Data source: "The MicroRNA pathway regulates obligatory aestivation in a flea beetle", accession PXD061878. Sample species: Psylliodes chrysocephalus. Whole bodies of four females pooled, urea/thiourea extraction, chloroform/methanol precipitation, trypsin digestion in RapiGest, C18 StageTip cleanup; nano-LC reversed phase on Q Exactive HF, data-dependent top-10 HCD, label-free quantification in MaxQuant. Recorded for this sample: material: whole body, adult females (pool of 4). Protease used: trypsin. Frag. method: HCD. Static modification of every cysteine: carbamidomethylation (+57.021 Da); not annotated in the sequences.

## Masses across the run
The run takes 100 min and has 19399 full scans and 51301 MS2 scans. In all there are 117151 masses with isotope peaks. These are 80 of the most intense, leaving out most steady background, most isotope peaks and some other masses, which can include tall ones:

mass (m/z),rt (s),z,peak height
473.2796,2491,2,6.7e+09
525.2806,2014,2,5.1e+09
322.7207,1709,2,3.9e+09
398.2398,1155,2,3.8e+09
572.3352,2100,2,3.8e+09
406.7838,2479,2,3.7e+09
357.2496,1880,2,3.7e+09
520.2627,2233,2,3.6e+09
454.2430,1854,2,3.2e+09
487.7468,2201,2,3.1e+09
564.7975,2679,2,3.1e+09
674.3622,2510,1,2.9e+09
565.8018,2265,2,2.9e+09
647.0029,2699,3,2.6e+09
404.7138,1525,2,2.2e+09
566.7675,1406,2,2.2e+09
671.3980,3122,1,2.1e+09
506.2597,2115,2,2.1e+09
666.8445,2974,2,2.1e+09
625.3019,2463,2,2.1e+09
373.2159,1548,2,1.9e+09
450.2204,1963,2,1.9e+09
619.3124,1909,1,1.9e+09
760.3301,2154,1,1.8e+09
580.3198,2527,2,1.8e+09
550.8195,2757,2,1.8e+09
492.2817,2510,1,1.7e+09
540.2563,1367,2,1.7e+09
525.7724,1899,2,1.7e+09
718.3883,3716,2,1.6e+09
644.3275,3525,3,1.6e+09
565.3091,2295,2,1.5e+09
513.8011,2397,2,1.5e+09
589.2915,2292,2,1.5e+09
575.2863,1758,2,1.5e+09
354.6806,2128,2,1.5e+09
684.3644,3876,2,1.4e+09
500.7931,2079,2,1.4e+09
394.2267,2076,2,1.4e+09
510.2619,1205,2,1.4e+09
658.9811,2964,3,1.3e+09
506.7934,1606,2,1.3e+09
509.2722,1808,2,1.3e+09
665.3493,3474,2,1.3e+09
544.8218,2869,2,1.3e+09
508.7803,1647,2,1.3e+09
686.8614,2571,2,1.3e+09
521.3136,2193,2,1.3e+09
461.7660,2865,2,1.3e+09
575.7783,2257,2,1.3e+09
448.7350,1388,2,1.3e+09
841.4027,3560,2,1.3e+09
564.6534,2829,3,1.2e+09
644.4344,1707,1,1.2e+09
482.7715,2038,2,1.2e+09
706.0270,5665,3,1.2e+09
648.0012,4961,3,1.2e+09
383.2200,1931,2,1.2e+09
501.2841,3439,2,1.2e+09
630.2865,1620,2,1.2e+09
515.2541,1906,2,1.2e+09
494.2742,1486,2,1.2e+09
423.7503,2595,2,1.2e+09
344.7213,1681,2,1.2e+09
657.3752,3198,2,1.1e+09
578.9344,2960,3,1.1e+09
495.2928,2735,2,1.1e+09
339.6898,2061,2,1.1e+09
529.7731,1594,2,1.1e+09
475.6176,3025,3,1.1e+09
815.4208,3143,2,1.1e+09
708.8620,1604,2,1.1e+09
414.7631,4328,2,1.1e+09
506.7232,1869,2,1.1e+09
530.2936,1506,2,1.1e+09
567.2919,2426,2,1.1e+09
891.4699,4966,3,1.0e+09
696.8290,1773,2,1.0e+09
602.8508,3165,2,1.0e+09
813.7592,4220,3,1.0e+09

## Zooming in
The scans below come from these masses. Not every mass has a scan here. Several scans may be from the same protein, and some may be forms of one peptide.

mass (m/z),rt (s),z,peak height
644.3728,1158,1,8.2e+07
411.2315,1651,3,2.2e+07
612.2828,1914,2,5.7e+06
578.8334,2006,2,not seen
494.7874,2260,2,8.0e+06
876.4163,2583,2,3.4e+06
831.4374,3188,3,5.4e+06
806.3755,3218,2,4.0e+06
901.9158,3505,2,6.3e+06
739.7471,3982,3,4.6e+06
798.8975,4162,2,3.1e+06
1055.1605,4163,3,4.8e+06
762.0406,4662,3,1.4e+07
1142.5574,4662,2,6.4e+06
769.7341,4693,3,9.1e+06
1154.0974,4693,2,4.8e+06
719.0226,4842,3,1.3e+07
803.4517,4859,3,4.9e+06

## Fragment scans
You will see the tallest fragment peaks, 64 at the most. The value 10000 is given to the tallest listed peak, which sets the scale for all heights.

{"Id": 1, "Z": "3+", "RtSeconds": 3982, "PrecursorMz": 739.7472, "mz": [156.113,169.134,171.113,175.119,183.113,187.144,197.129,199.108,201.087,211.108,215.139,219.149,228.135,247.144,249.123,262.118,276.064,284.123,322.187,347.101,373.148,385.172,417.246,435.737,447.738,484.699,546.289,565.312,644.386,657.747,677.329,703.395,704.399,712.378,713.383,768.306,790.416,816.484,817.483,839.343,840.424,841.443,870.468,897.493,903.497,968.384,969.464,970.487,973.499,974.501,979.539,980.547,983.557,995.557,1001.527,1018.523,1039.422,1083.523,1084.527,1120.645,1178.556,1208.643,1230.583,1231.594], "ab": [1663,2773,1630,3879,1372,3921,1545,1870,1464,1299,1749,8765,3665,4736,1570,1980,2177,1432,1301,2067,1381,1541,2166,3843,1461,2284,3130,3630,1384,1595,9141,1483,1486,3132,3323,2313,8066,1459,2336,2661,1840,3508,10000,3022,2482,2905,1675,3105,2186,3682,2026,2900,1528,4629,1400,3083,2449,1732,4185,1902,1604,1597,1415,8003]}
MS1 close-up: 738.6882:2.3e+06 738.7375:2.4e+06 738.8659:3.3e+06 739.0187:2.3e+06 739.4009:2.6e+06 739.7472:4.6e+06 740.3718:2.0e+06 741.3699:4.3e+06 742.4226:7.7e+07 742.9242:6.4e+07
Call: INPVTLATSHSLIPELEINR
Probability: 90%
Source protein: Transketolase-like pyrimidine-binding domain-containing protein (PSYICH_LOCUS10474, A0A9P0GGA5)
Peaks accounted for: {"y1": 175.119, "b2-NH3": 211.108, "b2": 228.135, "y7^2": 435.737, "y14^2": 790.416, "y7": 870.468, "b9": 897.493, "y8": 983.557, "y18^2": 995.557}

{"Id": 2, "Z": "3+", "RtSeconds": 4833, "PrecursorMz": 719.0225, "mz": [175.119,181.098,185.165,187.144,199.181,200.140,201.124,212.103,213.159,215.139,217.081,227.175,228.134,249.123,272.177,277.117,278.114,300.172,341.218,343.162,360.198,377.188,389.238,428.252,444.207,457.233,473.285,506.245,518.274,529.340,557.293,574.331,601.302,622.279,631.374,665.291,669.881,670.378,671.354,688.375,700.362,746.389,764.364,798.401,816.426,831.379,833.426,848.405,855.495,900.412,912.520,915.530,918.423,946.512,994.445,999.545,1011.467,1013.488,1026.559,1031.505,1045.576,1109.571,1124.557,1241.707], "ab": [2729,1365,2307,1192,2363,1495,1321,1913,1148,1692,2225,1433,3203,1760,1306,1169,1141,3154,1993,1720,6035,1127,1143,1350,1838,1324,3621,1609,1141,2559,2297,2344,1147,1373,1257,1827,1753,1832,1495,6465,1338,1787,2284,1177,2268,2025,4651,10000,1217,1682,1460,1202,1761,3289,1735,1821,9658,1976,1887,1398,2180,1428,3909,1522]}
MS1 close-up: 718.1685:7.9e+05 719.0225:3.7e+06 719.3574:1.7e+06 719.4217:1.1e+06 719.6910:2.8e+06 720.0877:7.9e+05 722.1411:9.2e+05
Call: TDLNLMETLLYCNTIGQR
Probability: 99%
Source protein: C-type lectin domain-containing protein (PSYICH_LOCUS7453, A0A9P0CV82)
Peaks accounted for: {"y1": 175.119, "int. TL-CO": 187.144, "int. LL-CO": 199.181, "int. LN-CO": 200.140, "int. TL": 215.139, "b2": 217.081, "int. LL": 227.175, "int. LN": 228.134, "int. LNL": 341.218, "int. DLN": 343.162, "y3": 360.198, "b4": 444.207, "y4": 473.285, "y8^2": 506.245, "b5": 557.293, "y5": 574.331, "y6-NH3": 671.354, "y6": 688.375, "y7-NH3": 831.379, "y7": 848.405, "b8-H2O": 900.412, "b8": 918.423, "y8-NH3": 994.445, "y8": 1011.467, "b9-H2O": 1013.488, "b9": 1031.505, "y9": 1124.557}

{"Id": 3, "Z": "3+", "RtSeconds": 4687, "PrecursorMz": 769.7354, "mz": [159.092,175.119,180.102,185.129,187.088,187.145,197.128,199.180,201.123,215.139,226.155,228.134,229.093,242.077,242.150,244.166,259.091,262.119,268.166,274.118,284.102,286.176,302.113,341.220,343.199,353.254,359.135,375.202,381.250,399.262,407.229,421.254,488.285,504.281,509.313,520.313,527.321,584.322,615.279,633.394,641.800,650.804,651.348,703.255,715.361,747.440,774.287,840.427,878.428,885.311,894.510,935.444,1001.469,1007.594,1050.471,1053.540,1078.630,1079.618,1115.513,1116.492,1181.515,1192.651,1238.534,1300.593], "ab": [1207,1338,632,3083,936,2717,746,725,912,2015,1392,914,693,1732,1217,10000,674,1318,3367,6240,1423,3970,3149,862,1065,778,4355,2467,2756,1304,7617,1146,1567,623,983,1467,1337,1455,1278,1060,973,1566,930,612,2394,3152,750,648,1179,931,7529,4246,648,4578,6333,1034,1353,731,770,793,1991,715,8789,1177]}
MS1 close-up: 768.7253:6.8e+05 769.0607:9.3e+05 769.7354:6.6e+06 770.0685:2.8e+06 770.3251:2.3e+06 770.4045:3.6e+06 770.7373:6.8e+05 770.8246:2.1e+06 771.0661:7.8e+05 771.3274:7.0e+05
Call: ALTIQSEEENNALFNLLYPK
Probability: 99%
Source protein: C-type lectin domain-containing protein (PSYICH_LOCUS7453, A0A9P0CV82)
Peaks accounted for: {"b2": 185.129, "int. LT-CO": 187.145, "int. LT-H2O": 197.128, "int. LT": 215.139, "y2-H2O": 226.155, "int. NL": 228.134, "int. NN": 229.093, "int. IQ": 242.150, "y2": 244.166, "int. EE": 259.091, "int. FN": 262.119, "b3-H2O": 268.166, "b3": 286.176, "int. NLL": 341.220, "int. TIQ": 343.199, "int. LFN": 375.202, "b4-H2O": 381.250, "b4": 399.262, "y3": 407.229, "int. LFNL": 488.285, "int. NLLY": 504.281, "b5-H2O": 509.313, "y4": 520.313, "b5": 527.321, "y5": 633.394, "y6": 747.440, "y7": 894.510, "b9": 1001.469, "y8": 1007.594, "y9": 1078.630, "b10": 1115.513, "b12": 1300.593}

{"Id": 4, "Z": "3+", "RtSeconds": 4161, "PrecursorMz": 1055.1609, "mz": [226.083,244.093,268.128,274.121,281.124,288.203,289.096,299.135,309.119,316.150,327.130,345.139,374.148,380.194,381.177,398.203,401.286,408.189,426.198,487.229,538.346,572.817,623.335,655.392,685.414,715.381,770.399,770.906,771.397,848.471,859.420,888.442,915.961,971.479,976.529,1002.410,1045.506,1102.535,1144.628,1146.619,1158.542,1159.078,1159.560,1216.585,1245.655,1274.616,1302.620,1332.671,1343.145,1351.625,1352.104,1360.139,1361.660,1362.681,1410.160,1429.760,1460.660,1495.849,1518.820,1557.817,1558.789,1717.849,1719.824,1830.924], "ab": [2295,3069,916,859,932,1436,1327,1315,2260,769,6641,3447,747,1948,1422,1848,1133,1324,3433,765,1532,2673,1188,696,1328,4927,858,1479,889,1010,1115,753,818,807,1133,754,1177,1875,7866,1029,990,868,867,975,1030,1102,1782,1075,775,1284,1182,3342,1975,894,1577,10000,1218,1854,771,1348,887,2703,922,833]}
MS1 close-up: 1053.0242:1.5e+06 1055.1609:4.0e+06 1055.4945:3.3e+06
Call: ENTVDGDDINMQICQPSTPAQYFHLLR as its M+1 isotope
Probability: 99%
Source protein: Transketolase-like pyrimidine-binding domain-containing protein (PSYICH_LOCUS10474, A0A9P0GGA5)
Peaks accounted for: {"b2-H2O": 226.083, "b2": 244.093, "int. IC": 274.121, "y2": 288.203, "int. CQ": 289.096, "int. TVD": 316.150, "b3-H2O": 327.130, "b3": 345.139, "int. NMQ": 374.148, "int. TPAQ": 398.203, "y3": 401.286, "b4-H2O": 426.198, "int. INMQ": 487.229, "y4": 538.346, "y9^2": 572.817, "y10^2": 623.335, "y5": 685.414, "y12^2": 715.381, "y13-H2O^2": 770.399, "y13-NH3^2": 770.906, "y6": 848.471, "y14^2": 859.420, "y15^2": 915.961, "y16-NH3^2": 971.479, "y7": 976.529, "y17^2": 1045.506, "y18^2": 1102.535, "y9": 1144.628, "y19^2": 1159.078, "y20^2": 1216.585, "y10": 1245.655, "y22^2": 1302.620, "y23-NH3^2": 1351.625, "y23^2": 1360.139, "y12": 1429.760, "y13": 1557.817, "y14": 1717.849, "y15": 1830.924}

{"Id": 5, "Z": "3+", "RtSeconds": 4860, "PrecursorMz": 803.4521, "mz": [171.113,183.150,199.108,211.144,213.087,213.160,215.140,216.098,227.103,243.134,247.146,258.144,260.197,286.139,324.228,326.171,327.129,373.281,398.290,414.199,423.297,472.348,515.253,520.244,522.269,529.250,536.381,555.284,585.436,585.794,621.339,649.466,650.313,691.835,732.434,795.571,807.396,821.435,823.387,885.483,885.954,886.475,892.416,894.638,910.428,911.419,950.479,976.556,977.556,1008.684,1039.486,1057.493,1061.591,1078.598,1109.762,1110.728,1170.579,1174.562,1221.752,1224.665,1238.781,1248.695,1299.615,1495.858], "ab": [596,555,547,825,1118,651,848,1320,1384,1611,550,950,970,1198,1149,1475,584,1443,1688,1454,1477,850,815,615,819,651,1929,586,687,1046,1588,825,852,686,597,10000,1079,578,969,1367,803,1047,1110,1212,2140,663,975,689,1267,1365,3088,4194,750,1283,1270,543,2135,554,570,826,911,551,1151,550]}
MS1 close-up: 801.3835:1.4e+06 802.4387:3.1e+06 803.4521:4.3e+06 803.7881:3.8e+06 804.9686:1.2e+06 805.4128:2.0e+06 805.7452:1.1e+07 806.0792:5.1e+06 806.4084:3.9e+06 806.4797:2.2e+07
Call: AVVDHVSDSFLETNVPLLVLIK
Probability: 99%
Source protein: Catenin alpha (PSYICH_LOCUS4580, A0A9P0CQ67)
Peaks accounted for: {"b2": 171.113, "int. PL-CO": 183.150, "int. PL": 211.144, "int. LV": 213.160, "int. LE-CO": 215.140, "int. TN": 216.098, "int. LE": 243.134, "y2": 260.197, "int. PLL": 324.228, "y3": 373.281, "y7^2": 398.290, "int. VPLL": 423.297, "y4": 472.348, "b10-H2O^2": 520.244, "b5": 522.269, "b10^2": 529.250, "int. PLLVL": 536.381, "y5": 585.436, "b11^2": 585.794, "b6": 621.339, "int. PLLVLI": 649.466, "b12^2": 650.313, "b13-H2O^2": 691.835, "y7": 795.571, "b15^2": 807.396, "b8": 823.387, "b9-H2O": 892.416, "y8": 894.638, "b9": 910.428, "y9": 1008.684, "b10-H2O": 1039.486, "b10": 1057.493, "b11": 1170.579, "y11-NH3": 1221.752, "y11": 1238.781, "b12": 1299.615}

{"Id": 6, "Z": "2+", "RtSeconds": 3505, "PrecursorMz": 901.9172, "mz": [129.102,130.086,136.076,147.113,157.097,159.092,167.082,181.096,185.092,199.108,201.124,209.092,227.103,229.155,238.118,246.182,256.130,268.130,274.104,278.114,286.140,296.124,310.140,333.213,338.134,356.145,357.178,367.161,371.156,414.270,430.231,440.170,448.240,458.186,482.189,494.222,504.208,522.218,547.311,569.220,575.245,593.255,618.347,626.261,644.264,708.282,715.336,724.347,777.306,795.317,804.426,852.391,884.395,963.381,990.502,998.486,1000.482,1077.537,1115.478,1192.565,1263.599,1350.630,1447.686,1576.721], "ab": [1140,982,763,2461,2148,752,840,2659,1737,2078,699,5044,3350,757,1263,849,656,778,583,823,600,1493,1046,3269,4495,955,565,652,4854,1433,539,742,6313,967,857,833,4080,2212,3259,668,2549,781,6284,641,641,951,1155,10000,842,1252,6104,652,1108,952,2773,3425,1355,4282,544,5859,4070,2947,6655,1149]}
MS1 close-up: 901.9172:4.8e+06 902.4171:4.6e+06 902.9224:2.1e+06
Call: EPEPSADSWWAVDSVK
Probability: 99%
Source protein: C-type lectin domain-containing protein (PSYICH_LOCUS7453, A0A9P0CV82)
Peaks accounted for: {"y1-H2O": 129.102, "y1-NH3": 130.086, "y1": 147.113, "int. PS-CO": 157.097, "immonium W": 159.092, "int. PS-H2O": 167.082, "int. PS": 185.092, "a2": 199.108, "b2-H2O": 209.092, "b2": 227.103, "y2-NH3": 229.155, "int. PSA-H2O": 238.118, "y2": 246.182, "int. PSA": 256.130, "int. SAD": 274.104, "int. AVD": 286.140, "y3": 333.213, "b3-H2O": 338.134, "b3": 356.145, "int. PSAD": 371.156, "y4-H2O": 430.231, "y4": 448.240, "int. PSADS": 458.186, "b5-H2O": 522.218, "y5": 547.311, "b6-H2O": 593.255, "y6": 618.347, "int. PSADSW": 644.264, "b7-H2O": 708.282, "y13-H2O^2": 715.336, "y13^2": 724.347, "b8-H2O": 795.317, "y7": 804.426, "y8": 990.502, "y9": 1077.537, "y10": 1192.565, "y11": 1263.599, "y12": 1350.630, "y13": 1447.686, "y14": 1576.721}

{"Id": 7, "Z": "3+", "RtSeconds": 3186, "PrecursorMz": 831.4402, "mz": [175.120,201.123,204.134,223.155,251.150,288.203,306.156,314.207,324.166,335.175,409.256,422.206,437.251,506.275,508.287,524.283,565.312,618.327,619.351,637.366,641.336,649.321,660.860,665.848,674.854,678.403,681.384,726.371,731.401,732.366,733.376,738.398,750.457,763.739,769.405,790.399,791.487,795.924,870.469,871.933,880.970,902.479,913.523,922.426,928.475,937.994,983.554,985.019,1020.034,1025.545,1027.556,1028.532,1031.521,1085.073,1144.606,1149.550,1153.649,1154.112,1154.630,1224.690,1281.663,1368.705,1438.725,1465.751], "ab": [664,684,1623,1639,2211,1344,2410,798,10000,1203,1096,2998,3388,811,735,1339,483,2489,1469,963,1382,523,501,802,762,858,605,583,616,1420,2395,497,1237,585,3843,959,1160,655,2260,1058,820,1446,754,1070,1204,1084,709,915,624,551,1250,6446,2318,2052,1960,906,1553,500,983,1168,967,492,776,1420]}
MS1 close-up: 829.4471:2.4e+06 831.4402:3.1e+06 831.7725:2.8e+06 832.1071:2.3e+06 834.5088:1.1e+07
Call: SVHISLLYNPSHLEAVNPVSMGK
Probability: 99%
Source protein: Transketolase-like pyrimidine-binding domain-containing protein (PSYICH_LOCUS10474, A0A9P0GGA5)
Peaks accounted for: {"int. IS": 201.123, "y2": 204.134, "int. HI-CO": 223.155, "int. HI": 251.150, "b3-H2O": 306.156, "int. ISL": 314.207, "b3": 324.166, "y3": 335.175, "a4": 409.256, "y4": 422.206, "b4": 437.251, "b5-H2O": 506.275, "b5": 524.283, "y6": 618.327, "b6-H2O": 619.351, "b6": 637.366, "y12^2": 641.336, "b12-H2O^2": 665.848, "b12^2": 674.854, "b13^2": 731.401, "y7": 732.366, "y14^2": 733.376, "b7": 750.457, "y21^3": 769.405, "y15^2": 790.399, "b14^2": 795.924, "y16^2": 871.933, "b16^2": 880.970, "y9": 902.479, "b8": 913.523, "y17^2": 928.475, "b17^2": 937.994, "y18^2": 985.019, "b9": 1027.556, "y19^2": 1028.532, "y10": 1031.521, "y20^2": 1085.073, "y11": 1144.606, "y12": 1281.663, "y13": 1368.705, "y14": 1465.751}

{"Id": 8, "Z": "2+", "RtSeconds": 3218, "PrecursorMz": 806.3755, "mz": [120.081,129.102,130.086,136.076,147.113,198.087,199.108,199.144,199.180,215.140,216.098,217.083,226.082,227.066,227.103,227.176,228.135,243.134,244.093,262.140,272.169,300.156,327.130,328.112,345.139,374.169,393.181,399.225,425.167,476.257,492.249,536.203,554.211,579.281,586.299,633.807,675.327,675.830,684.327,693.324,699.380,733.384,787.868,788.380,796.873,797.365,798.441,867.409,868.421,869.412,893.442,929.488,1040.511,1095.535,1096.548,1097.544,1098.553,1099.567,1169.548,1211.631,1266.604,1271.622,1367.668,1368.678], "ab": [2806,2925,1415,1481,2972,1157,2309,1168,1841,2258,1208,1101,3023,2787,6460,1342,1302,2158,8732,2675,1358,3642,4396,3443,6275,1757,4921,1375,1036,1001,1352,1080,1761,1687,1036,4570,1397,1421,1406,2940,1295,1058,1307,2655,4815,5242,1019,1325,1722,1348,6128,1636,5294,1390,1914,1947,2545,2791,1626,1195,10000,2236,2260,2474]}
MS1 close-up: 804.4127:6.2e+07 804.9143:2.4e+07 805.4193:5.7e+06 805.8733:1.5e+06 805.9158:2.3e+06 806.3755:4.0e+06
Call: unidentified

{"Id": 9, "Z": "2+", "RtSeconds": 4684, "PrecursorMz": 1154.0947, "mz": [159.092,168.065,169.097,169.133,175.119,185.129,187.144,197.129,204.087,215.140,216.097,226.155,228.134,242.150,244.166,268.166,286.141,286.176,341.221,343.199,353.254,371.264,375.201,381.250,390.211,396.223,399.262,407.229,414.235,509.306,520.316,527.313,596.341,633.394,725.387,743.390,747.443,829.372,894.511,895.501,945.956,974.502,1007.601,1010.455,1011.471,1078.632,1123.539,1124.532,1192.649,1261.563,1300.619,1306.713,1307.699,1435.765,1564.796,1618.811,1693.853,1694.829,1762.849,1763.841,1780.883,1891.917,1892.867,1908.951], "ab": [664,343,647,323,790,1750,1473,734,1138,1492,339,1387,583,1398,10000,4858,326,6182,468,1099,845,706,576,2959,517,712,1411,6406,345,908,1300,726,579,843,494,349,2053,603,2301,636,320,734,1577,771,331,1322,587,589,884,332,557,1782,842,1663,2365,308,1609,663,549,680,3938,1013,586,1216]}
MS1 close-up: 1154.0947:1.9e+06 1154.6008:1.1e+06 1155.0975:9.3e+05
Same neutral mass as scan 3, in a different charge state and at about the same time. Shared peaks include scan 3's y2, y3, y4, y5, y6, y7, y8 and y9.
Call: ALTIQSEEENNALFNLLYPK
Probability: 99%
Source protein: C-type lectin domain-containing protein (PSYICH_LOCUS7453, A0A9P0CV82)
Peaks accounted for: {"b2": 185.129, "int. LT-CO": 187.144, "int. LT-H2O": 197.129, "int. LT": 215.140, "int. QS": 216.097, "y2-H2O": 226.155, "int. NL": 228.134, "int. IQ": 242.150, "y2": 244.166, "b3-H2O": 268.166, "b3": 286.176, "int. NLL": 341.221, "int. TIQ": 343.199, "a4": 371.264, "int. LFN": 375.201, "b4-H2O": 381.250, "b4": 399.262, "y3": 407.229, "b5-H2O": 509.306, "y4": 520.316, "b5": 527.313, "b6-H2O": 596.341, "y5": 633.394, "b7-H2O": 725.387, "b7": 743.390, "y6": 747.443, "y7": 894.511, "y16-H2O^2": 945.956, "y8": 1007.601, "y9": 1078.632, "b12": 1300.619, "y11": 1306.713, "y12": 1435.765, "y13": 1564.796, "y14": 1693.853, "y15-H2O": 1762.849, "y15-NH3": 1763.841, "y15": 1780.883, "y16-NH3": 1891.917, "y16": 1908.951}

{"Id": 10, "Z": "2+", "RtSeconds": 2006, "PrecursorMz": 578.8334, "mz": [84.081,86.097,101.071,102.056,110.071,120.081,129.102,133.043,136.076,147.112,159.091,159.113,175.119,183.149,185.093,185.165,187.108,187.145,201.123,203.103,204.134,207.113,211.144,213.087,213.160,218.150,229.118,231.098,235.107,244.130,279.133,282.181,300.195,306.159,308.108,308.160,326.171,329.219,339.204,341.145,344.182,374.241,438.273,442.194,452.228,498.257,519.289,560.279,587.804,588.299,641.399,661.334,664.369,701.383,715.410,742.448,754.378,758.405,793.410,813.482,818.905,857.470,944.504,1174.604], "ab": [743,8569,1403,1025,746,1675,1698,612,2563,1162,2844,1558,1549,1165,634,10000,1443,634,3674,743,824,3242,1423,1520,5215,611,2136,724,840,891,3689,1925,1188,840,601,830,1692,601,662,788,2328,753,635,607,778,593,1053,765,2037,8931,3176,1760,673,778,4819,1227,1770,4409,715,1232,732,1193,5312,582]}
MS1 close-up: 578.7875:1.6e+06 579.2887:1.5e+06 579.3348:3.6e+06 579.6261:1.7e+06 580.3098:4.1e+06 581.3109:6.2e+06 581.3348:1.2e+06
Call: ETLATPAVGIGK
Probability: 99%
Source protein: Transketolase-like pyrimidine-binding domain-containing protein (PSYICH_LOCUS10474, A0A9P0GGA5)
Peaks accounted for: {"immonium K-NH3": 84.081, "immonium L/I": 86.097, "a1": 102.056, "y1-H2O": 129.102, "y1": 147.112, "y2-NH3": 187.108, "a2": 203.103, "y2": 204.134, "b2-H2O": 213.087, "b2": 231.098, "y3-NH3": 300.195, "b3-H2O": 326.171, "b3": 344.182, "y4": 374.241, "int. PAVGI": 438.273, "b5-H2O": 498.257, "y7": 641.399, "y8": 742.448, "y9": 813.482}

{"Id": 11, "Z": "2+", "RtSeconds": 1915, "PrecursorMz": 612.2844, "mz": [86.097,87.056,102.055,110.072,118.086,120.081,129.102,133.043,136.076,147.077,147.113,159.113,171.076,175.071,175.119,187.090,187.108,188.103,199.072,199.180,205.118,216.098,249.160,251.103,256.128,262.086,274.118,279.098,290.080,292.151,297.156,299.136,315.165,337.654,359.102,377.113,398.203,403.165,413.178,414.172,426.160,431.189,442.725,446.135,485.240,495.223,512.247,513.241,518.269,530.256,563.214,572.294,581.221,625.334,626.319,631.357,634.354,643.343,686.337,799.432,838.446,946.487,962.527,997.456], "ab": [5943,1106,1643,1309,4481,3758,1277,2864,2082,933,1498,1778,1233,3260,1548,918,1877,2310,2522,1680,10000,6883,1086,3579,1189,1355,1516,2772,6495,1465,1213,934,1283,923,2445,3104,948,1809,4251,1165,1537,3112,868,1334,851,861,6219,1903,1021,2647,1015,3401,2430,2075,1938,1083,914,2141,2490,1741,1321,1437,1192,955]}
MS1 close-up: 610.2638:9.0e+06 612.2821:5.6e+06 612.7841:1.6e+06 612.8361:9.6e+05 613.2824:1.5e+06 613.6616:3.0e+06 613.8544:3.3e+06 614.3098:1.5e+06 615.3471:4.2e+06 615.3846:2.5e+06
Call: NTNTVICESSV
Probability: 99%
Source protein: C-type lectin domain-containing protein (PSYICH_LOCUS7453, A0A9P0CV82)
Peaks accounted for: {"immonium L/I": 86.097, "a1": 87.056, "immonium E": 102.055, "y1": 118.086, "immonium C(cam)": 133.043, "int. SS-CO": 147.077, "int. SS": 175.071, "y2-H2O": 187.108, "a2": 188.103, "b2-NH3": 199.072, "y2": 205.118, "b2": 216.098, "int. CE-CO": 262.086, "int. CE": 290.080, "y3": 292.151, "int. NTV-H2O": 297.156, "int. NTV": 315.165, "int. CES-H2O": 359.102, "int. CES": 377.113, "int. ICE": 403.165, "b4-H2O": 413.178, "b4": 431.189, "b5-H2O": 512.247, "b5": 530.256, "y5-H2O": 563.214, "y5": 581.221, "b6-H2O": 625.334, "b6-NH3": 626.319, "b6": 643.343}

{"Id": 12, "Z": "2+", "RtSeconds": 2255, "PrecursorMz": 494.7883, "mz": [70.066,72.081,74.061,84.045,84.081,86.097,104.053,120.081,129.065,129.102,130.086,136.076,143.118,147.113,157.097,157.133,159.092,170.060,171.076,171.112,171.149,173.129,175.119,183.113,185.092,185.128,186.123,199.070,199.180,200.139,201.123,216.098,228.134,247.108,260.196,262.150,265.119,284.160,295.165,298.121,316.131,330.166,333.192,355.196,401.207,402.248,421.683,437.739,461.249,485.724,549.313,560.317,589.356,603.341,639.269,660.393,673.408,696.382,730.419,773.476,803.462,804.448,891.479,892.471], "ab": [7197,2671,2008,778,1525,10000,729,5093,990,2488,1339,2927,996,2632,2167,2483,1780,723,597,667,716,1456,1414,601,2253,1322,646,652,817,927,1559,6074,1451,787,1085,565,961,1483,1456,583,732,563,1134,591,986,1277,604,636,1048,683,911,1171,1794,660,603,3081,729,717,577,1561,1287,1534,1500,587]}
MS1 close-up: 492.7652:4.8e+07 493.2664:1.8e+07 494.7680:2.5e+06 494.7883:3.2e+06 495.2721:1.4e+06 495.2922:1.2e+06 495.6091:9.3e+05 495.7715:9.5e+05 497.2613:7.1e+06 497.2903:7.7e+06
Call: TNIATDLLK
Probability: 99%
Source protein: Transketolase-like pyrimidine-binding domain-containing protein (PSYICH_LOCUS10474, A0A9P0GGA5)
Peaks accounted for: {"a1": 74.061, "immonium K-NH3": 84.081, "immonium L/I": 86.097, "y1-H2O": 129.102, "y1-NH3": 130.086, "y1": 147.113, "b2-NH3": 199.070, "b2": 216.098, "y2": 260.196, "int. TDL": 330.166, "y5": 589.356, "y6": 660.393, "y7": 773.476}

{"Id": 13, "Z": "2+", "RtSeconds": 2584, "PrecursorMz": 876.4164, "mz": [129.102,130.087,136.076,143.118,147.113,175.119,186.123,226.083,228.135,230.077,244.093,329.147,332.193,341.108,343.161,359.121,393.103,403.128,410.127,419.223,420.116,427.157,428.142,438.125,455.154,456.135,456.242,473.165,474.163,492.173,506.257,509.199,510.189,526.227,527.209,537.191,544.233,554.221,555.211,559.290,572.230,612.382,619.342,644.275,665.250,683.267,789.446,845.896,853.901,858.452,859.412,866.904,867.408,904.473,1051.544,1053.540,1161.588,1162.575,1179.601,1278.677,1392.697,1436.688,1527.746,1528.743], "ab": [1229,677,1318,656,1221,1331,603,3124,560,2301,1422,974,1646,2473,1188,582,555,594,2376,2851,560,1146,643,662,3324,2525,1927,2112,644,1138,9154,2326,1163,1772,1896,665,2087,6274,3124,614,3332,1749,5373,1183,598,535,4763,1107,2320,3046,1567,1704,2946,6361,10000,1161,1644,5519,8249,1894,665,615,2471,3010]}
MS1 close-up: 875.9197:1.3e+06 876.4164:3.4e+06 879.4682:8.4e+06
Call: ENDNVQFDGIISSGQK as its M+1 isotope
Probability: 99%
Source protein: Transketolase-like pyrimidine-binding domain-containing protein (PSYICH_LOCUS10474, A0A9P0GGA5)
Peaks accounted for: {"y1-H2O": 129.102, "y1-NH3": 130.087, "y1": 147.113, "b2-H2O": 226.083, "int. VQ": 228.135, "int. ND": 230.077, "b2": 244.093, "int. DNV": 329.147, "y3": 332.193, "b3-H2O": 341.108, "b3": 359.121, "y4": 419.223, "b4-H2O": 455.154, "b4-NH3": 456.135, "b4": 473.165, "y5": 506.257, "a5": 544.233, "b5-H2O": 554.221, "b5-NH3": 555.211, "b5": 572.230, "y6": 619.342, "b6-NH3": 683.267, "y8": 789.446, "parent-H2O^2": 866.904, "parent-NH3^2": 867.408, "y9": 904.473, "y10": 1051.544, "y11-H2O": 1161.588, "y11-NH3": 1162.575, "y11": 1179.601, "y12": 1278.677, "y13": 1392.697}

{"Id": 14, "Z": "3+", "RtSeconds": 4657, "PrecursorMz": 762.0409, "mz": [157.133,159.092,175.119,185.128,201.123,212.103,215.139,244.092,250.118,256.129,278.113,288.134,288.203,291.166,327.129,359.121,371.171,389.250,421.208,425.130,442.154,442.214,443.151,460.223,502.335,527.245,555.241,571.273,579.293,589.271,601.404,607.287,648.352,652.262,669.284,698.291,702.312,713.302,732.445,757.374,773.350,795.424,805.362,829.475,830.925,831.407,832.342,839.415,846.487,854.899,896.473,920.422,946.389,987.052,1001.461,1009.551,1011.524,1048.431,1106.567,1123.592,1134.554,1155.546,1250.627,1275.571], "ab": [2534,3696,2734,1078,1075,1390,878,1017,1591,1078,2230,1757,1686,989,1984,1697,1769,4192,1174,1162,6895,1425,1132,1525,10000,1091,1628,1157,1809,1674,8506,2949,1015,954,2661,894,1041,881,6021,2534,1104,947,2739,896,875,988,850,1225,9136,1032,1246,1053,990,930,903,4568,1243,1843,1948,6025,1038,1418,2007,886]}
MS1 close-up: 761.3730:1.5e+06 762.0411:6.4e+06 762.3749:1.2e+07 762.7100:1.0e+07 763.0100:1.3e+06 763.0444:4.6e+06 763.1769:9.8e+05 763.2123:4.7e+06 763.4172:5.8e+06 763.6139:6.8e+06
Call: WTTAFPNDDINYNMVLTLR
Probability: 99%
Source protein: C-type lectin domain-containing protein (PSYICH_LOCUS7453, A0A9P0CV82)
Peaks accounted for: {"immonium W": 159.092, "y1": 175.119, "int. PN": 212.103, "int. LT": 215.139, "int. NY-CO": 250.118, "int. NY": 278.113, "b2": 288.134, "y2": 288.203, "int. PND": 327.129, "b3-H2O": 371.171, "y3": 389.250, "int. TTAF": 421.208, "int. PNDD": 442.154, "b4": 460.223, "y4": 502.335, "int. PNDDI": 555.241, "a5": 579.293, "b5-H2O": 589.271, "y5": 601.404, "b5": 607.287, "int. PNDDIN": 669.284, "y6": 732.445, "y14^2": 839.415, "y7": 846.487, "y8": 1009.551, "b9": 1048.431, "y9-NH3": 1106.567, "y9": 1123.592, "b11": 1275.571}

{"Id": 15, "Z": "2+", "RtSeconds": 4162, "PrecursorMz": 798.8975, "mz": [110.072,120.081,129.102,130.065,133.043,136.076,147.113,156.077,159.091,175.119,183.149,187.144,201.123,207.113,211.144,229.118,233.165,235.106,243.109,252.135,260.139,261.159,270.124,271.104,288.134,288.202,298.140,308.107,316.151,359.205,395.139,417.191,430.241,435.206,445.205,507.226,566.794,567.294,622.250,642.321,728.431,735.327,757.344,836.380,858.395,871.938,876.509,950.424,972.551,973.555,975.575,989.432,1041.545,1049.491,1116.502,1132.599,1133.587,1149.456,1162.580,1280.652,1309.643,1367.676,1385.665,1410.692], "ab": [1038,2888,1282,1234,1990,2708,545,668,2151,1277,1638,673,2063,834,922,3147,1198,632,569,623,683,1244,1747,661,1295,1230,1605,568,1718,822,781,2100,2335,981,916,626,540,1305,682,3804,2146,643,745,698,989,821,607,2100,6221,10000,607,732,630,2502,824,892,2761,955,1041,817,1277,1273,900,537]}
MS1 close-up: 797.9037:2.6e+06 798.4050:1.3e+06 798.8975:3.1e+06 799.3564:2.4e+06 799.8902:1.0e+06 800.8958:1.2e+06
Call: VESFCPFPTLELR as its M+2 isotope
Probability: 90%
Source protein: Transketolase-like pyrimidine-binding domain-containing protein (PSYICH_LOCUS10474, A0A9P0GGA5)
Peaks accounted for: {"immonium F": 120.081, "immonium C(cam)": 133.043, "y1": 175.119, "a2": 201.123, "b2": 229.118, "y2": 288.202, "b3-H2O": 298.140, "b3": 316.151, "int. SFC": 395.139, "b4-H2O": 445.205, "y9^2": 566.794, "y9^2 13C": 567.294, "y6": 728.431, "y8": 972.551, "y8 13C": 973.555}
Further peaks fit a co-eluting peptide: WTFIVNTLDDMNK, 2+, precursor 798.89. Ions: y1 147.113, b2 288.134, b3 435.206, y4 507.226, y5 622.250, y7 836.380, y8 950.424, y9 1049.491, y10 1162.580, y11 1309.643, y12 1410.692

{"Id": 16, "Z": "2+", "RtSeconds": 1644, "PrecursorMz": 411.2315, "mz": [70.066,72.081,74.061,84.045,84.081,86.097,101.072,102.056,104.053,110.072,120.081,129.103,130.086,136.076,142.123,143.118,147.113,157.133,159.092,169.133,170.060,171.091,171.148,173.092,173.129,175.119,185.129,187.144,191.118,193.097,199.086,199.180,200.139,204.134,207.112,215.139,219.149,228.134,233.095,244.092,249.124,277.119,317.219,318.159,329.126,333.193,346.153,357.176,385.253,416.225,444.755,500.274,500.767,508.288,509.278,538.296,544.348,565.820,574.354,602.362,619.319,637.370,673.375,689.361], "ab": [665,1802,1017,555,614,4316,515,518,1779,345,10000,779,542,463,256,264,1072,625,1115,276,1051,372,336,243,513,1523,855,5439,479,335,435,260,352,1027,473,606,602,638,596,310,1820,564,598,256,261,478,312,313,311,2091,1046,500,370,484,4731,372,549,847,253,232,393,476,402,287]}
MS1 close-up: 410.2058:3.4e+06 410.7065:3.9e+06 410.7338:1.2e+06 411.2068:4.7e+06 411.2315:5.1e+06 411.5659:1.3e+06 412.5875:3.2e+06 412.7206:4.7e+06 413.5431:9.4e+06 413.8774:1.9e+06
Call: FENLIGK as its M+1 isotope
Probability: 65%
Other candidates: INEFLGK as its M+1 isotope (5%)
Source protein: Transketolase-like pyrimidine-binding domain-containing protein (PSYICH_LOCUS10474, A0A9P0GGA5), if the peptide is right
Fragments explained for the first candidate: {"immonium E-H2O": 84.045, "immonium K-NH3": 84.081, "immonium L/I": 86.097, "immonium E": 102.056, "immonium F": 120.081, "y1-H2O": 129.103, "y1-NH3": 130.086, "y1": 147.113, "y2": 204.134, "a2": 249.124, "b2": 277.119, "y3": 317.219, "int. ENL": 357.176, "y5": 544.348}

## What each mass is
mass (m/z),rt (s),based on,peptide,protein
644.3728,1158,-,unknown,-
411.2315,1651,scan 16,FENLIGK as its M+1 isotope (uncertain),"Transketolase-like pyrimidine-binding domain-containing protein (A0A9P0GGA5), if the peptide is right"
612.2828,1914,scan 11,NTNTVICESSV,C-type lectin domain-containing protein (A0A9P0CV82)
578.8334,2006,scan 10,ETLATPAVGIGK,Transketolase-like pyrimidine-binding domain-containing protein (A0A9P0GGA5)
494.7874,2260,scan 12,TNIATDLLK,Transketolase-like pyrimidine-binding domain-containing protein (A0A9P0GGA5)
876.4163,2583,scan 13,ENDNVQFDGIISSGQK as its M+1 isotope,Transketolase-like pyrimidine-binding domain-containing protein (A0A9P0GGA5)
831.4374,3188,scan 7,SVHISLLYNPSHLEAVNPVSMGK,Transketolase-like pyrimidine-binding domain-containing protein (A0A9P0GGA5)
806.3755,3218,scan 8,unknown,-
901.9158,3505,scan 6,EPEPSADSWWAVDSVK,C-type lectin domain-containing protein (A0A9P0CV82)
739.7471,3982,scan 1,INPVTLATSHSLIPELEINR,Transketolase-like pyrimidine-binding domain-containing protein (A0A9P0GGA5)
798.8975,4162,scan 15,VESFCPFPTLELR as its M+2 isotope,Transketolase-like pyrimidine-binding domain-containing protein (A0A9P0GGA5)
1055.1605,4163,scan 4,ENTVDGDDINMQICQPSTPAQYFHLLR as its M+1 isotope,Transketolase-like pyrimidine-binding domain-containing protein (A0A9P0GGA5)
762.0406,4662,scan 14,WTTAFPNDDINYNMVLTLR,C-type lectin domain-containing protein (A0A9P0CV82)
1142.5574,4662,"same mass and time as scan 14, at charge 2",WTTAFPNDDINYNMVLTLR,C-type lectin domain-containing protein (A0A9P0CV82)
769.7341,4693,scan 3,ALTIQSEEENNALFNLLYPK,C-type lectin domain-containing protein (A0A9P0CV82)
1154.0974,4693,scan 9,ALTIQSEEENNALFNLLYPK,C-type lectin domain-containing protein (A0A9P0CV82)
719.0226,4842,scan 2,TDLNLMETLLYCNTIGQR,C-type lectin domain-containing protein (A0A9P0CV82)
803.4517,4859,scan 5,AVVDHVSDSFLETNVPLLVLIK,Catenin alpha (A0A9P0CQ67)

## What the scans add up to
- Scans 1, 4, 7, 10, 12, 13 and 15: 7 peptides of Transketolase-like pyrimidine-binding domain-containing protein (PSYICH_LOCUS10474, A0A9P0GGA5). These scans cover residues 76-95, 100-115, 168-176, 281-303, 724-750, 833-845 and 891-902 of its 918 residues. Scan 16 may belong here too.
- Scans 2, 3, 6, 9, 11 and 14: 5 peptides of C-type lectin domain-containing protein (PSYICH_LOCUS7453, A0A9P0CV82). These scans cover residues 53-90 and 121-166 of its 166 residues.